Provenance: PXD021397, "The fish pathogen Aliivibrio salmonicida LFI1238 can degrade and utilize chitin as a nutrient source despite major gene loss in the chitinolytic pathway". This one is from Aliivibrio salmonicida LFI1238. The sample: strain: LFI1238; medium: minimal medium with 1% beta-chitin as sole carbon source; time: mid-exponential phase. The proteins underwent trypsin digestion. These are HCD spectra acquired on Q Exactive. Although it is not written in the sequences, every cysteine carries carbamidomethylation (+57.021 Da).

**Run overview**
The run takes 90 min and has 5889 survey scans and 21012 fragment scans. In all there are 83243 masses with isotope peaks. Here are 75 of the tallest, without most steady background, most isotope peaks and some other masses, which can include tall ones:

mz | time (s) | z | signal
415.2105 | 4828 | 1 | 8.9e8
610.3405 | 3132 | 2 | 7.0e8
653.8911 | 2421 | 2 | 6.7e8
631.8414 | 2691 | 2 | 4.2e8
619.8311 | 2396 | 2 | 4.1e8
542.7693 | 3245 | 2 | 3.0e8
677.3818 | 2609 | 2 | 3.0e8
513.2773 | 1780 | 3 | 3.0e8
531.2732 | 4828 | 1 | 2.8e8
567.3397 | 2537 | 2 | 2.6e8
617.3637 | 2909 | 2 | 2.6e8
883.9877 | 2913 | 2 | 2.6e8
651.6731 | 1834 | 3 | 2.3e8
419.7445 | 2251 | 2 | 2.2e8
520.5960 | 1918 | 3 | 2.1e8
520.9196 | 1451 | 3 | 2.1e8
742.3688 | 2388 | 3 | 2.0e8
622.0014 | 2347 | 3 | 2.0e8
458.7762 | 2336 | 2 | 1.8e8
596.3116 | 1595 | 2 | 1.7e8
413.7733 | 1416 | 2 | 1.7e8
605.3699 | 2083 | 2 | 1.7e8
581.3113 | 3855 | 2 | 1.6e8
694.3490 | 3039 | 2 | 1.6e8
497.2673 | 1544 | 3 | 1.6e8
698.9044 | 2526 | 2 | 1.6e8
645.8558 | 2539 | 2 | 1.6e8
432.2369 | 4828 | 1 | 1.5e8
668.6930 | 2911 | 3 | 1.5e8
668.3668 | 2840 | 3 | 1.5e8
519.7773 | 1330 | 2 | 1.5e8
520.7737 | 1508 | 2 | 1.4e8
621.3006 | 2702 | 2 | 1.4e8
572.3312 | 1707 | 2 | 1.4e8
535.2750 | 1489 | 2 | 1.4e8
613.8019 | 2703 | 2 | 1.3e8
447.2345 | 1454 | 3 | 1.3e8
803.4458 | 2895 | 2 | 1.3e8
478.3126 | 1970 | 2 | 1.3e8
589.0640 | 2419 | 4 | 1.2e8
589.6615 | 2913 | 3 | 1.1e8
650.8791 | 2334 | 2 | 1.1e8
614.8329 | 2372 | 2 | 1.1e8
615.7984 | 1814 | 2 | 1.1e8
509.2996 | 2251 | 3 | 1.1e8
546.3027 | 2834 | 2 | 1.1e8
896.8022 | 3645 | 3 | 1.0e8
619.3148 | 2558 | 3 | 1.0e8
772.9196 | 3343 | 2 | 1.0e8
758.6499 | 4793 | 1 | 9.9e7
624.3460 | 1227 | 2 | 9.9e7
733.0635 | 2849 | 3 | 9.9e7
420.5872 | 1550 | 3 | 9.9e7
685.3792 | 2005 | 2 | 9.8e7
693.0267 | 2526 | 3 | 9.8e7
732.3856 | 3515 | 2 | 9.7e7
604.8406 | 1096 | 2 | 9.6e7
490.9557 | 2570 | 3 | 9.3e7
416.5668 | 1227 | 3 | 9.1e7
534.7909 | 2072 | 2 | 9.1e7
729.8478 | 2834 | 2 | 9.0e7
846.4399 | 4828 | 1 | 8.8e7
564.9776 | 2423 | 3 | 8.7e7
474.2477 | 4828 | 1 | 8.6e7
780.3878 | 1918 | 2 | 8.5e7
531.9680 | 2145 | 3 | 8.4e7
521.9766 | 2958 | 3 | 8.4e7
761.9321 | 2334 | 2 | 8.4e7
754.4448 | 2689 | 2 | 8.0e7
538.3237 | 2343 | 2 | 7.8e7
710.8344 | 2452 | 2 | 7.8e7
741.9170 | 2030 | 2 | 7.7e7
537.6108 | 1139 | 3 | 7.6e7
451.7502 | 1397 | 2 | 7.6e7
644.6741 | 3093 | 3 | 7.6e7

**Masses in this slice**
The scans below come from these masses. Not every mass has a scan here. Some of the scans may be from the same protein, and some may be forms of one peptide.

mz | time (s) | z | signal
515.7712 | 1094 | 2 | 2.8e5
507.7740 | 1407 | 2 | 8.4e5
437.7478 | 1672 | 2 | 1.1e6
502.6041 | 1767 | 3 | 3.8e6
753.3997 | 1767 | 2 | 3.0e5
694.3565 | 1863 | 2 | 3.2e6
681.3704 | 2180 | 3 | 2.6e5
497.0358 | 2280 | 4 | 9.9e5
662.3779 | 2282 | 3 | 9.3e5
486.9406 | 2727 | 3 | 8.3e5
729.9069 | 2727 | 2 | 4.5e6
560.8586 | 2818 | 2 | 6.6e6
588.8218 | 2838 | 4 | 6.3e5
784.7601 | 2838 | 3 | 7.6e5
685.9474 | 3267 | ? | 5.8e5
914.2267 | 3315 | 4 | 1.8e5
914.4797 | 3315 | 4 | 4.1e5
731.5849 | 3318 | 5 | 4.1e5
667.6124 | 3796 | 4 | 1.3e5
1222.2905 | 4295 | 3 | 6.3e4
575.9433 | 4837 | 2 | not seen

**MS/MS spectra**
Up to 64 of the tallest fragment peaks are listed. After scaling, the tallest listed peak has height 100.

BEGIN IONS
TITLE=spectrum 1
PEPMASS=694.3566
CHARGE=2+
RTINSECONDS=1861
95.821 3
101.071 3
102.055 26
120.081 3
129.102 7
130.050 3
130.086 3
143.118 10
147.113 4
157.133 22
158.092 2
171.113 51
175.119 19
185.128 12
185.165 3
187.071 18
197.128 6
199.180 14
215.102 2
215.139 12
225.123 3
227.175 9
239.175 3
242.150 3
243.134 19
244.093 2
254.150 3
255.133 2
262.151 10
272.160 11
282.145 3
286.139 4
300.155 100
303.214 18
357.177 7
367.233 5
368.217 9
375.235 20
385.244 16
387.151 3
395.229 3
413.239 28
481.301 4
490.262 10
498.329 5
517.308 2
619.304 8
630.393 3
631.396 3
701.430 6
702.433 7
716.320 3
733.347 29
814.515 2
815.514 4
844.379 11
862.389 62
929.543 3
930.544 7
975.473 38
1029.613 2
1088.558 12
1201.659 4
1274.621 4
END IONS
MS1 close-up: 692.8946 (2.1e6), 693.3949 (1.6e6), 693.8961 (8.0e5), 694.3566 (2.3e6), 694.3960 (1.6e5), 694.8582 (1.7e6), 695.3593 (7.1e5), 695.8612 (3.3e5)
Fragment assignments: y1 +R 175.12; y2 +S 262.15; y3 +L 375.24; y4 +D 490.26; y5 +E 619.30; y6 +N 733.35; y7 +E 862.39; y8 +I 975.47; y9 +L 1088.56; y11 +GE 1274.62; b2 +LG 171.11; b3 +E 300.16; b4 +L 413.24; y1-NH3 158.09; y6-NH3 716.32; y7-H2O 844.38; b3-H2O 282.15; b4-H2O 395.23; a2 143.12; a3 272.16; a4 385.24; GE internal 187.07; LI-CO internal 199.18; EL-CO internal 215.14; EL-H2O internal 225.12; LI internal 227.18; EL internal 243.13; EN internal 244.09; IEN internal 357.18; imm(E) 102.06
Ranking:
1. LGELIENEDLSR | 99%
Protein: ATP-dependent protease ATPase subunit HslU (hslU, B6EML9)

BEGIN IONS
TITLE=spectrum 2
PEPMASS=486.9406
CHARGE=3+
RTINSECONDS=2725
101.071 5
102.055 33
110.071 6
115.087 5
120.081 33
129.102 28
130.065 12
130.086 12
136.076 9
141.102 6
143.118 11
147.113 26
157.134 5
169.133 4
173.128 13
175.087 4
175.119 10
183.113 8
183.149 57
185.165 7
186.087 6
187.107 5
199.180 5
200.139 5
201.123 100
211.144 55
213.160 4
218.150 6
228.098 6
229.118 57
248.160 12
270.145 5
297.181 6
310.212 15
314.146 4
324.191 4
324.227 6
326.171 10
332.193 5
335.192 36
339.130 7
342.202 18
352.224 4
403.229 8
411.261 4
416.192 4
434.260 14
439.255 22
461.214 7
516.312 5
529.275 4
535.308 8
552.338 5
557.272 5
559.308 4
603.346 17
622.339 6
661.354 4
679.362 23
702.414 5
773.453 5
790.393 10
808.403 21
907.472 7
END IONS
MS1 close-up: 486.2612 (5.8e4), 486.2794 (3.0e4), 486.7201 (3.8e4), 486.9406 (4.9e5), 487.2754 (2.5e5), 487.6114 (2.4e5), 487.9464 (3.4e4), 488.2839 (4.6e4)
Fragment assignments: y1 +K 147.11; y2 +T 248.16; y3 +S 335.19; y4 +V 434.26; y5 +T 535.31; y6 +S 622.34; y7 +G 679.36; y8 +E 808.40; y9 +V 907.47; y11++ +PL 559.31; b2 +DL 229.12; b3 +L 342.20; b4 +P 439.26; b5 +L 552.34; y1-H2O 129.10; y1-NH3 130.09; y7-H2O 661.35; y8-H2O 790.39; b3-H2O 324.19; a2 201.12; a4 411.26; LP-CO internal 183.15; LV-CO internal 185.17; VS internal 187.11; LP internal 211.14; LV internal 213.16; PLV internal 310.21; LLP internal 324.23; imm(E) 102.06
Ranking:
1. DLLPLVEGSTVSTK | 99%
Protein: ATP-dependent protease ATPase subunit HslU (hslU, B6EML9)

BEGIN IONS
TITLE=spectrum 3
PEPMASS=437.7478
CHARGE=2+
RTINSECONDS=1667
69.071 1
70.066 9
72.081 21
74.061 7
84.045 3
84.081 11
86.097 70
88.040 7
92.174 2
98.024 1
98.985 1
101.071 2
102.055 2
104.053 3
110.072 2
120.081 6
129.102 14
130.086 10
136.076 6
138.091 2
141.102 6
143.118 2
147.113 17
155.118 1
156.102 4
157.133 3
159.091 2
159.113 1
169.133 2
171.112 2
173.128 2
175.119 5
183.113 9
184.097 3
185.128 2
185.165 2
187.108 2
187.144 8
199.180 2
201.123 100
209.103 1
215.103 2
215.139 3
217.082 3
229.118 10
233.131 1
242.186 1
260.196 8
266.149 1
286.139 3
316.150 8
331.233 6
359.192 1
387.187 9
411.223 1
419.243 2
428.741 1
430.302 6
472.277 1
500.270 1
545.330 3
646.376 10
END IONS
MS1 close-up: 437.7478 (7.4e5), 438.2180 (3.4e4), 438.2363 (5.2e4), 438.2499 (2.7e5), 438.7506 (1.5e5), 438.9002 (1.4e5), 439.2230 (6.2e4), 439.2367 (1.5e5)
Fragment assignments: y1 +K 147.11; y2 +I 260.20; y3 +A 331.23; y4 +V 430.30; y5 +D 545.33; y6 +T 646.38; b2 +DL 229.12; y1-H2O 129.10; y1-NH3 130.09; y2-H2O 242.19; a1 88.04; a2 201.12; precursor-H2O++ 428.74; VA-CO internal 143.12; AI-CO internal 157.13; VA internal 171.11; AI internal 185.13; DV-CO internal 187.11; LT-CO internal 187.14; DV internal 215.10; LT internal 215.14; TD internal 217.08; DVA internal 286.14; TDV internal 316.15; TDVA internal 387.19; imm(V) 72.08; imm(T) 74.06; imm(K-NH3) 84.08; imm(L/I) 86.10
Ranking:
1. DLTDVAIK | 99%
Protein: ATP-dependent protease ATPase subunit HslU (hslU, B6EML9)

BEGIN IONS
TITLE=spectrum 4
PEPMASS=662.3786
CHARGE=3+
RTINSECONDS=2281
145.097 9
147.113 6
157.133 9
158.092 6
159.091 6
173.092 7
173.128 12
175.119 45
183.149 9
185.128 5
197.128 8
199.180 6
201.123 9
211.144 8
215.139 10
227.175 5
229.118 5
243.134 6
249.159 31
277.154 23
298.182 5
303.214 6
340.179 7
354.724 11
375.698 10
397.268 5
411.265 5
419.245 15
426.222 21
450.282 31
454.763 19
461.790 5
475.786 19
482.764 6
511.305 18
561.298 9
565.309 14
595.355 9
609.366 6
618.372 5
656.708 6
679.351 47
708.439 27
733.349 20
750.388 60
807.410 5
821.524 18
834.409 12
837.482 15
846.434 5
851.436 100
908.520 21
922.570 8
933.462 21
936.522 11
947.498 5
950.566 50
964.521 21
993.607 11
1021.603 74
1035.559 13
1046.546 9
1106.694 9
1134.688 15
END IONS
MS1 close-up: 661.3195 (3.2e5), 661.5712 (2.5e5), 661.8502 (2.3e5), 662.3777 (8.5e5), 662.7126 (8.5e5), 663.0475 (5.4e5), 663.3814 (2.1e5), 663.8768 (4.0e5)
Fragment assignments: y1 +R 175.12; y2 +K 303.21; y3 +F 450.28; y4 +D 565.31; y5 +N 679.35; y5++ 340.18; y6 +A 750.39; y6++ 375.70; y7 +T 851.44; y7++ 426.22; y8 +L 964.52; y8++ 482.76; y9 +A 1035.56; y16++ 936.52; b2 +LP 211.14; b6 708.44; b6++ 354.72; b7 +L 821.52; b7++ 411.27; b8 +E 950.57; b8++ 475.79; b9 +A 1021.60; b9++ 511.31; b10 +L 1134.69; b11++ +T 618.37; y1-NH3 158.09; y7-NH3 834.41; y8-NH3 947.50; b11-H2O++ 609.37; a2 183.15; a8 922.57; a9 993.61; a10 1106.69; precursor-NH3+++ 656.71; TA-CO internal 145.10; AL-CO internal 157.13; TA internal 173.09; AL internal 185.13; LT-H2O internal 197.13; VE-CO internal 201.12; LT internal 215.14; VE internal 229.12; EL internal 243.13; PIRVE internal 595.36
Ranking:
1. LPIRVELEALTANDFKR | 99%
Protein: ATP-dependent protease ATPase subunit HslU (hslU, B6EML9)
Probably mixed in: LYISLGDATVDR (2+), giving b2 277.15; y5 561.30; y7 733.35; y8 846.43; y9 933.46; y10 1046.55

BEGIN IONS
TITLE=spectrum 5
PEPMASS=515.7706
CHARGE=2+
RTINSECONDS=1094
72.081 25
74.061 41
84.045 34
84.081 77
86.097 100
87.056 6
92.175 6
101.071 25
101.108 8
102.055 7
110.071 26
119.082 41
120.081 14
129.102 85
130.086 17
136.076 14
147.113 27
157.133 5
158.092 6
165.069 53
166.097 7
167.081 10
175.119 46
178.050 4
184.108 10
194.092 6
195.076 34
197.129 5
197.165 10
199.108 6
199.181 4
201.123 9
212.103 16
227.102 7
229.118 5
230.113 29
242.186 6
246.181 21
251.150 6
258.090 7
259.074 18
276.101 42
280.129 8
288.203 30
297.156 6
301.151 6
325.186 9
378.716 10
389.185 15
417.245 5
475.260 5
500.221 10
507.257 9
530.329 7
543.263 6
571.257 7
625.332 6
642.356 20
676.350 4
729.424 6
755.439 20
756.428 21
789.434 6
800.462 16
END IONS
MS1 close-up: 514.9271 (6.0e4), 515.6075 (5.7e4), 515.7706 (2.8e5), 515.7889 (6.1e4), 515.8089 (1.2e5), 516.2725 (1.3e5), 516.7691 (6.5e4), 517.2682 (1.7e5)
Fragment assignments: y1 +R 175.12; y2 +L 288.20; y3 +E 417.25; y5 +QP 642.36; y6 +L 755.44; b2 +M[+15.9949]Q 276.10; b3 +L 389.19; y1-NH3 158.09; y5-NH3 625.33; b2-CH4SO 212.10; b2-H2O 258.09; b2-NH3 259.07; b3-CH4SO 325.19; b4-NH3 500.22; precursor-NH3++ 507.26; imm(E-H2O) 84.05; imm(L/I) 86.10; imm(Q) 101.07; imm(E) 102.06
Ranking:
1. M[+15.9949]QLQPELR | 99%
Protein: ATP-dependent protease ATPase subunit HslU (hslU, B6EML9)

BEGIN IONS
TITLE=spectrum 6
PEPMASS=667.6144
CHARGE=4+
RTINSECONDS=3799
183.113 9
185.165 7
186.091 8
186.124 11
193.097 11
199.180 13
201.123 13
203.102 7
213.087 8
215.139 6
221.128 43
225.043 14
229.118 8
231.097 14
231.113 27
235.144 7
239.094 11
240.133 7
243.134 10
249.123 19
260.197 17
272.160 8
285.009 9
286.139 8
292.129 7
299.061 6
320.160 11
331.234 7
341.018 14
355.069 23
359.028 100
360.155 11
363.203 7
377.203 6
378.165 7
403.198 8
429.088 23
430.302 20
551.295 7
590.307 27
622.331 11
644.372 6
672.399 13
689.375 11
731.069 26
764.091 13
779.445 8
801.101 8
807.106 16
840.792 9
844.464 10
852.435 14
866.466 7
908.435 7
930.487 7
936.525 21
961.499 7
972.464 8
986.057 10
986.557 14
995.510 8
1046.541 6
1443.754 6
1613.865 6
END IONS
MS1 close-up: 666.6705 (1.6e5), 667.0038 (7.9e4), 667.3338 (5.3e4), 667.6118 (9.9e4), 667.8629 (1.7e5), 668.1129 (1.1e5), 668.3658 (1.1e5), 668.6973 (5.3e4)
Compared with scan 3, this peptide measures about 1792.95 Da heavier. Shared peaks include scan 3's y2, y3 and y4.
Fragment assignments: y2 +IK 260.20; y3 +A 331.23; y4 +V 430.30; y12++ 672.40; y14++ +VD 779.45; y17++ +GKE 936.53; y18++ +V 986.06; y20+++ +GY 731.07; y21+++ +V 764.09; y22+++ +E 807.11; y23+++ +T 840.79; b2 +FT 249.12; b3 +E 378.17; b2-H2O 231.11; b3-H2O 360.16; a2 221.13; EVG internal 286.14; VGY internal 320.16; y18++ isotope 986.56
Ranking:
1. FTEVGYVGKEVDSIIRDLTDVAIK | 90%
Protein: ATP-dependent protease ATPase subunit HslU (hslU, B6EML9)

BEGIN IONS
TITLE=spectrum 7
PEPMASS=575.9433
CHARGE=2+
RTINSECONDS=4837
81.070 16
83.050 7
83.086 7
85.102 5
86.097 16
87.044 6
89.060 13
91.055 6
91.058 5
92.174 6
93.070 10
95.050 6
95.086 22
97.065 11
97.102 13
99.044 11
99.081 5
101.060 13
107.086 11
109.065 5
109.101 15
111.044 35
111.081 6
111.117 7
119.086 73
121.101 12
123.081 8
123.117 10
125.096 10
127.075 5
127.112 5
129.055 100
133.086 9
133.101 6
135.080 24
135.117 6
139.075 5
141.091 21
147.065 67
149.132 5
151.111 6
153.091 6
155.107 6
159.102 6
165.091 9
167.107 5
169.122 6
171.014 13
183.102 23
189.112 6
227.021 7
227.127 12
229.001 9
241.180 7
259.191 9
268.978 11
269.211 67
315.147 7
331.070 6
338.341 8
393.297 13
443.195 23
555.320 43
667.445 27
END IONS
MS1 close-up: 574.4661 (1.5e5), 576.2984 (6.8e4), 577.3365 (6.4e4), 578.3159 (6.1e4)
Fragment assignments: no assignments
Ranking: none found

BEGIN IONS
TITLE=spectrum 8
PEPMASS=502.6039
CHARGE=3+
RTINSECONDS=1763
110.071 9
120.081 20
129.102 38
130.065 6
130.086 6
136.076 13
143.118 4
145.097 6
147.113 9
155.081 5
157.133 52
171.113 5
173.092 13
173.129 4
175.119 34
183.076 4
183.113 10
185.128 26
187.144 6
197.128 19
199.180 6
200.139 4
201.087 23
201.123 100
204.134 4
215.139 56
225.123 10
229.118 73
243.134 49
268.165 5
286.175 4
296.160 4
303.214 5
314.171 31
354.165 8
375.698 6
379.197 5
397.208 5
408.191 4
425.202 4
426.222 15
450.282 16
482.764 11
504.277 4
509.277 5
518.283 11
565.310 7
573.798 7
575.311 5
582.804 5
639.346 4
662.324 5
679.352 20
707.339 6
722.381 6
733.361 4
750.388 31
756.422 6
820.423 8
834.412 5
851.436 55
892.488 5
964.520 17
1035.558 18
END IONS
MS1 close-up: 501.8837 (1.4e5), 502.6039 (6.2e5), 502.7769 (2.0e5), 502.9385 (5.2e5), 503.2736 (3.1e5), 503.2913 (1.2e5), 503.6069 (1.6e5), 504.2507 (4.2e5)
Compared with scan 4, this peptide measures about 479.32 Da lighter. Shared peaks include that scan's y5, y6, y6++, y7, y7++, y8, y8++ and y9. Moved by the same mass: that scan's b6 to 229.12 (b2 here).
Fragment assignments: y1 +R 175.12; y2 +K 303.21; y3 +F 450.28; y4 +D 565.31; y5 +N 679.35; y6 +A 750.39; y6++ 375.70; y7 +T 851.44; y7++ 426.22; y8 +L 964.52; y8++ 482.76; y9 +A 1035.56; y9++ 518.28; y10++ +E 582.80; y11++ +L 639.35; b2 +VE 229.12; y5-NH3 662.32; y6-NH3 733.36; y7-NH3 834.41; y9-H2O++ 509.28; y10-H2O++ 573.80; a2 201.12; TA-CO internal 145.10; TA-H2O internal 155.08; AL-CO internal 157.13; TA internal 173.09; EA-H2O internal 183.08; AL internal 185.13; LT-CO internal 187.14; LT-H2O internal 197.13; EA internal 201.09; LT internal 215.14; EL-H2O internal 225.12; EL internal 243.13; ALT-H2O internal 268.17; ALT internal 286.18; LEA-H2O internal 296.16; LEA internal 314.17; imm(F) 120.08
Ranking:
1. VELEALTANDFKR | 99%
Protein: ATP-dependent protease ATPase subunit HslU (hslU, B6EML9)

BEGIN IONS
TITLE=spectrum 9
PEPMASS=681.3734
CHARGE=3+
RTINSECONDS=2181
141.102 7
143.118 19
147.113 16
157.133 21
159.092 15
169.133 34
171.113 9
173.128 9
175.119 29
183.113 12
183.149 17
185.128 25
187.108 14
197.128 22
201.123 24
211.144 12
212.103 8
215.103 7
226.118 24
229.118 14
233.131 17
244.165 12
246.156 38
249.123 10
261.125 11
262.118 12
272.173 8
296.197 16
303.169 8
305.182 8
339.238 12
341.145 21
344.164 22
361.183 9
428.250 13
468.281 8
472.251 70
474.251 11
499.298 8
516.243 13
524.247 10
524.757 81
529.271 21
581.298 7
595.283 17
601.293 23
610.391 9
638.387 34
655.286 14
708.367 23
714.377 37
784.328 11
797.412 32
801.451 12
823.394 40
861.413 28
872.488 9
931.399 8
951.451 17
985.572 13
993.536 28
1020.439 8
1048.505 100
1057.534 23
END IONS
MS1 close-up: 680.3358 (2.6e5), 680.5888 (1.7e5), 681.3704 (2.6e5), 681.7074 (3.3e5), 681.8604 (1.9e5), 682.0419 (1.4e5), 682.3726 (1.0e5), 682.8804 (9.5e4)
Fragment assignments: y1 +R 175.12; y2 +A 246.16; y4 +PE 472.25; y5 +E 601.29; y6 +I 714.38; y7 +M[+15.9949] 861.41; y9 +PV 1057.53; y9++ 529.27; b2 +LA 185.13; b8 872.49; b9 +I 985.57; y7-CH4SO 797.41; y9-CH4SO 993.54; a2 157.13; PIK internal 339.24; PVM[+15.9949] internal 344.16; IKEG internal 428.25; PIKE internal 468.28; PIKEGI internal 638.39
Ranking:
1. LAYPIKEGIPVM[+15.9949]IEPEAR | 99%
Protein: Uncharacterized protein (VSAL_II0733, B6ES03)
Probably mixed in: LSIPQDLAYGER (2+), giving b2 201.12; y3 361.18; y4 524.25; y5 595.28; y6 708.37; y7 823.39; y8 951.45; y9 1048.51

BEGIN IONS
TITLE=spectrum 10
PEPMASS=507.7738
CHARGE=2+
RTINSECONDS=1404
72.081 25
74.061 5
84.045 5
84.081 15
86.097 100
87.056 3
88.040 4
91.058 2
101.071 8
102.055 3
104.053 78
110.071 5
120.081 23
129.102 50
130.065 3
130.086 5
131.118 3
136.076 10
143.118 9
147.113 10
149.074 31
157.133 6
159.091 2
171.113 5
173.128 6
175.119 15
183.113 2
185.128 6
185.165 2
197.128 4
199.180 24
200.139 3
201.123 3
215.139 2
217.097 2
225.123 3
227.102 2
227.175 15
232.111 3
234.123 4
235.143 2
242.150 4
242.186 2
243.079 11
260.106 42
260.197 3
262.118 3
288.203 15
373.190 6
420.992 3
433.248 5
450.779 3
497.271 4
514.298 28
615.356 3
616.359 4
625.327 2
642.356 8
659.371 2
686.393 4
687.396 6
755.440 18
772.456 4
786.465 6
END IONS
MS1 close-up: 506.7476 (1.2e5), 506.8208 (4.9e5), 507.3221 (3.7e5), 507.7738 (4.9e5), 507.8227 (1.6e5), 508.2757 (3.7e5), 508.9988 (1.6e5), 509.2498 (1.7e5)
Against scan 5, the neutral mass is about 15.99 Da lighter. Recurring here: scan 5's y1, y2, y5 and y6. Shifted by that mass: that scan's b2 to 260.11, b3 to 373.19.
Fragment assignments: y1 +R 175.12; y2 +L 288.20; y4 +PE 514.30; y5 +Q 642.36; y6 +L 755.44; b2 +MQ 260.11; b3 +L 373.19; y4-NH3 497.27; y5-NH3 625.33; y7-H2O++ 433.25; b2-NH3 243.08; a2 232.11; PE internal 227.10; QL internal 242.15; imm(E-H2O) 84.05; imm(L/I) 86.10; imm(Q) 101.07; imm(E) 102.06; imm(M) 104.05
Ranking:
1. MQLQPELR | 99%
Protein: ATP-dependent protease ATPase subunit HslU (hslU, B6EML9)

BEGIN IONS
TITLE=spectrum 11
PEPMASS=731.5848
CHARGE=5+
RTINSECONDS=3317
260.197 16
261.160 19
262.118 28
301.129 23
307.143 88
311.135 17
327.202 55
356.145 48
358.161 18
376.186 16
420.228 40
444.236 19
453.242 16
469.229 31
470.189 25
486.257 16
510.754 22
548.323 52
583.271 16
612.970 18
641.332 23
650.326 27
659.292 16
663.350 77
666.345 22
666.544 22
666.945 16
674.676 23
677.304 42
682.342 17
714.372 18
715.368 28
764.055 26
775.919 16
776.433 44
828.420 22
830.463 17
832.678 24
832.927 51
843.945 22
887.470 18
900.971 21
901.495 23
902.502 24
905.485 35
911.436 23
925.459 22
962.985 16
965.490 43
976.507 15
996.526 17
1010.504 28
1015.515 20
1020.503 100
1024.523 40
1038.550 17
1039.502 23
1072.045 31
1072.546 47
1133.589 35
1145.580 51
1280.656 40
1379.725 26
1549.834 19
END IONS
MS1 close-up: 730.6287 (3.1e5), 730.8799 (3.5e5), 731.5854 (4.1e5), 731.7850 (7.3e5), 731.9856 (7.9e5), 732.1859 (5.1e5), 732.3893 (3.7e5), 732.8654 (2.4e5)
Fragment assignments: y2 +CK 307.14; y3 +I 420.23; y4 +K 548.32; y5 +D 663.35; y6 +I 776.43; y7++ +E 453.24; y8 +D 1020.50; y8++ 510.75; y9 +I 1133.59; y10 +F 1280.66; y11 +V 1379.73; y13 +GI 1549.83; y14++ +H 843.95; y15++ +N 900.97; y16++ +E 965.49; y18++ +NV 1072.05; y19++ +F 1145.58; y19+++ 764.06; y28^5 666.35; b3 +LVN 327.20; b6 +PEE 682.34; y7-H2O 887.47; y7-H2O++ 444.24; b19-H2O++ 1072.55; IF internal 261.16; FN internal 262.12; PEE internal 356.15; IDE internal 358.16; FID internal 376.19; PEEL internal 469.23; NPEE internal 470.19; EIDK internal 486.26; y28^5 isotope 666.54
Ranking:
1. LVNPEELKEQAIFNVENHGIVFIDEIDKICK | 99%
Protein: ATP-dependent protease ATPase subunit HslU (hslU, B6EML9)

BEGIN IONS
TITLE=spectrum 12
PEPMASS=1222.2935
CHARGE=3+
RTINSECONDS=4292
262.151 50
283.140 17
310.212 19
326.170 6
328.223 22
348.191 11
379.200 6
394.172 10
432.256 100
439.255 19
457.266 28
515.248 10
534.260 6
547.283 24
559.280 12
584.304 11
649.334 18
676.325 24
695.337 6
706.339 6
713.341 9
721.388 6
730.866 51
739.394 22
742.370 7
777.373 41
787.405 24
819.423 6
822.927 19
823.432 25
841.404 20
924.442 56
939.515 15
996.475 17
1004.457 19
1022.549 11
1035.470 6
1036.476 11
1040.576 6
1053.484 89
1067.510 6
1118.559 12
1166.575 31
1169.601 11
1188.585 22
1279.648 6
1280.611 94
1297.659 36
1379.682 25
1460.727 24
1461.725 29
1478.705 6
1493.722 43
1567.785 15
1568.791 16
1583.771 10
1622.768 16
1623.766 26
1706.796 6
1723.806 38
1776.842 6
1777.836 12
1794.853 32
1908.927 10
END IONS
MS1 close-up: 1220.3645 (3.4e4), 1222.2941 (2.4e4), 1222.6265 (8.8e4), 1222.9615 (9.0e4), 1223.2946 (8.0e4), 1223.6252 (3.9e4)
Fragment assignments: y2 +SR 262.15; y4 +GI 432.26; y5 +D 547.28; y6 +E 676.33; y7 +T 777.37; y8 +F 924.44; y9 +E 1053.48; y10 +I 1166.58; y11 +N 1280.61; y12 +V 1379.68; y13 +N 1493.72; y14 +E 1622.77; y15 +T 1723.81; y16 +A 1794.85; b3 +ILT 328.22; b4 +E 457.27; b7 +PNA 739.39; b9 +SL 939.52; b11 +TE 1169.60; b12 +Q 1297.66; b13 +Y 1460.73; y9-H2O 1035.47; y15-NH3 1706.80; y16-H2O 1776.84; y16-NH3 1777.84; b3-H2O 310.21; b4-H2O 439.26; b7-H2O 721.39; b10-H2O 1022.55; b12-H2O 1279.65; PNA internal 283.14; YIA internal 348.19; PNASLT internal 584.30; b13 isotope 1461.73; y14 isotope 1623.77
Ranking:
1. ILTEPNASLTEQYIALLATENVNIEFTEDGISR | 99%
Protein: ATP-dependent protease ATPase subunit HslU (hslU, B6EML9)

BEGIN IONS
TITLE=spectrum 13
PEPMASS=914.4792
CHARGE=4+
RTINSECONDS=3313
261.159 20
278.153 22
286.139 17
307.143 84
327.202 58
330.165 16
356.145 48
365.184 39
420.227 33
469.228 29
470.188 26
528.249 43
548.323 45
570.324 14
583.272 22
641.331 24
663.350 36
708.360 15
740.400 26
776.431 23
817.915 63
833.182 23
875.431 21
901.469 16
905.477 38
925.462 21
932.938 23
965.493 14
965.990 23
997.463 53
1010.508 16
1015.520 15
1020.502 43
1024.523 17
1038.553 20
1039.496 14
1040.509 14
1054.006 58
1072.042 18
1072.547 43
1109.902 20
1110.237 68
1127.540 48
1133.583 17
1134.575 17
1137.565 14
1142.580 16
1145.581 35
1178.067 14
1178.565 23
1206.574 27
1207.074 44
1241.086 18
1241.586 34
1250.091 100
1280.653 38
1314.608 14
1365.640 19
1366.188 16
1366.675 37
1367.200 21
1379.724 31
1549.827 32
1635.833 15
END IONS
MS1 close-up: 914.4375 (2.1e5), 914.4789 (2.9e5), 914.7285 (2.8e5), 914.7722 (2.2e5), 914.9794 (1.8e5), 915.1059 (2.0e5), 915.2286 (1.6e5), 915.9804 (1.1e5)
Fragment assignments: y2 +CK 307.14; y3 +I 420.23; y4 +K 548.32; y5 +D 663.35; y6 +I 776.43; y7 +E 905.48; y8 +D 1020.50; y9 +I 1133.58; y10 +F 1280.65; y11 +V 1379.72; y13 +GI 1549.83; y16++ +ENH 965.49; y18++ +NV 1072.04; y19++ +F 1145.58; y23++ 1366.19; y28+++ 1109.90; b3 +LVN 327.20; b19-H2O++ 1072.55; PEE internal 356.15; PEEL internal 469.23; NPEE internal 470.19; y16++ isotope 965.99; y28+++ isotope 1110.24
Ranking:
1. LVNPEELKEQAIFNVENHGIVFIDEIDKICK via the M+1 peak | 98%
Protein: ATP-dependent protease ATPase subunit HslU (hslU, B6EML9)

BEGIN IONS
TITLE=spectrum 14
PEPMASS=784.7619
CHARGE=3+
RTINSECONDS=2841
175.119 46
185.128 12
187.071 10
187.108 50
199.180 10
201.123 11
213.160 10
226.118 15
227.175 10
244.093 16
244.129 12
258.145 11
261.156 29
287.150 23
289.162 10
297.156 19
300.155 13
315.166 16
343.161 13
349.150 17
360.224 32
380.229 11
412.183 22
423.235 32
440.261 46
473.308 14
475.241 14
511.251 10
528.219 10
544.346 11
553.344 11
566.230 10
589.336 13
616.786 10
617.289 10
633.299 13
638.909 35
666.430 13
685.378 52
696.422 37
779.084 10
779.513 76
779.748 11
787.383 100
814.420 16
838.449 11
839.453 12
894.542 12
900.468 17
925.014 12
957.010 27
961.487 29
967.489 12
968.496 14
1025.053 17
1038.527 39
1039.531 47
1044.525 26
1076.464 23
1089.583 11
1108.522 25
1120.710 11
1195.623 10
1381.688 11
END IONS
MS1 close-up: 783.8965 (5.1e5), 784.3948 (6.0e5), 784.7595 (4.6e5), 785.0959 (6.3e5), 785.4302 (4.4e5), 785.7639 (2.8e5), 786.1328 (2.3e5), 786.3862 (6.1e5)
Fragment assignments: y1 +R 175.12; y4 +PPA 440.26; y5 +L 553.34; y6 +L 666.43; y7 +I 779.51; y8 +D 894.54; y10 +IL 1120.71; y11++ +R 638.91; y12++ +D 696.42; y16++ 925.01; y18++ +AE 1025.05; b5 633.30; b9 1076.46; b10++ +R 616.79; b13++ +ILD 787.38; b15++ +IL 900.47; b16++ +L 957.01; b19++ +PPA 1089.58; y4-NH3 423.24; b2-NH3 287.15; precursor-NH3+++ 779.08; IL-CO internal 199.18; IL internal 227.18; b10++ isotope 617.29
Ranking:
1. FRAEEQAEDRILDILLPPAR | 99%
Protein: ATP-dependent protease ATPase subunit HslU (hslU, B6EML9)
Probably mixed in: SVADGVAEYMAIVNK (2+), giving b2 187.11; b3 258.15; y2 261.16; y3 360.22; y4 473.31; y5 544.35; y7 838.45; y8 967.49; y9 1038.53

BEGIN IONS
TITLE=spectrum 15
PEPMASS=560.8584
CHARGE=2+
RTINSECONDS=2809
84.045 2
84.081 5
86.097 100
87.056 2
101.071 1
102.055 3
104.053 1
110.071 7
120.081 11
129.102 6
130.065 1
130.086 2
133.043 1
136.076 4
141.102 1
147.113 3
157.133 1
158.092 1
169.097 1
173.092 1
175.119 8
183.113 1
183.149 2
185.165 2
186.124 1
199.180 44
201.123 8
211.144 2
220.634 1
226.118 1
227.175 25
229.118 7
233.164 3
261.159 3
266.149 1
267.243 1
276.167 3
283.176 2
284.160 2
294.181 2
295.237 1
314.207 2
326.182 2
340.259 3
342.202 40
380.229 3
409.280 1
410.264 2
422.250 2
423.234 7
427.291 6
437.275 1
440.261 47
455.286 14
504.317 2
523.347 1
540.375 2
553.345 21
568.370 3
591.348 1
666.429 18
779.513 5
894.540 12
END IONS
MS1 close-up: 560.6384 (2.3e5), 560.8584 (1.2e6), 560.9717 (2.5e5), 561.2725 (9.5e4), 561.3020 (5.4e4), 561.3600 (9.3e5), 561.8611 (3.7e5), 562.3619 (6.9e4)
Relative to scan 14, this peptide measures about 1231.56 Da lighter. The peaks in common include scan 14's y1, y4, y5, y6, y7 and y8.
Fragment assignments: y1 +R 175.12; y4 +PPA 440.26; y5 +L 553.35; y6 +L 666.43; y7 +I 779.51; y8 +D 894.54; y9++ +L 504.32; b2 +IL 227.18; b3 +D 342.20; b4 +I 455.29; b5 +L 568.37; y1-NH3 158.09; y3-NH3 326.18; y4-H2O 422.25; y4-NH3 423.23; b4-H2O 437.28; a2 199.18; a3 314.21; a4 427.29; a5 540.38; PA-CO internal 141.10; PA internal 169.10; LP-CO internal 183.15; LD-CO internal 201.12; LP internal 211.14; LD internal 229.12; PPA internal 266.15; ILL internal 340.26; imm(L/I) 86.10
Ranking:
1. ILDILLPPAR | 99%
Protein: ATP-dependent protease ATPase subunit HslU (hslU, B6EML9)

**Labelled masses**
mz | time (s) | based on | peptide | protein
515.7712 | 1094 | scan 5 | M[+15.9949]QLQPELR | hslU
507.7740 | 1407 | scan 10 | MQLQPELR | hslU
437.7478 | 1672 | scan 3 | DLTDVAIK | hslU
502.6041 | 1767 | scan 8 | VELEALTANDFKR | hslU
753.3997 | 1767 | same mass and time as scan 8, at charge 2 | VELEALTANDFKR | hslU
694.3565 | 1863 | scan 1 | LGELIENEDLSR | hslU
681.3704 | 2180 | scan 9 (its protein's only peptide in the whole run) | LAYPIKEGIPVM[+15.9949]IEPEAR | Uncharacterized protein (B6ES03) (rests on one peptide)
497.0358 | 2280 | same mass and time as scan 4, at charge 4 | LPIRVELEALTANDFKR | hslU
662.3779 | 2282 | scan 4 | LPIRVELEALTANDFKR | hslU
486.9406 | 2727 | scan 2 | DLLPLVEGSTVSTK | hslU
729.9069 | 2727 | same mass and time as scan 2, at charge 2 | DLLPLVEGSTVSTK | hslU
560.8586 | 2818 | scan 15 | ILDILLPPAR | hslU
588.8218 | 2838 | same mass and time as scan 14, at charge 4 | FRAEEQAEDRILDILLPPAR | hslU
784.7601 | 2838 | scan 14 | FRAEEQAEDRILDILLPPAR | hslU
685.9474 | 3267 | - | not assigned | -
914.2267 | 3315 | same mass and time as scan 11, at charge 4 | LVNPEELKEQAIFNVENHGIVFIDEIDKICK | hslU
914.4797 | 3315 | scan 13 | LVNPEELKEQAIFNVENHGIVFIDEIDKICK via the M+1 peak | hslU
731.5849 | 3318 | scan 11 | LVNPEELKEQAIFNVENHGIVFIDEIDKICK | hslU
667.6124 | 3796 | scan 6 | FTEVGYVGKEVDSIIRDLTDVAIK | hslU
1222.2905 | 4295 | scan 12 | ILTEPNASLTEQYIALLATENVNIEFTEDGISR | hslU
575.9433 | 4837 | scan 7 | not assigned | -

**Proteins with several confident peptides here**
- Scans 1, 2, 3, 4, 5, 6, 8, 10, 11, 12, 13, 14 and 15: 11 peptides of ATP-dependent protease ATPase subunit HslU (hslU, B6EML9). These scans cover residues 38-45, 86-109, 121-140, 234-264, 281-294, 327-376 and 430-441 of its 444 residues.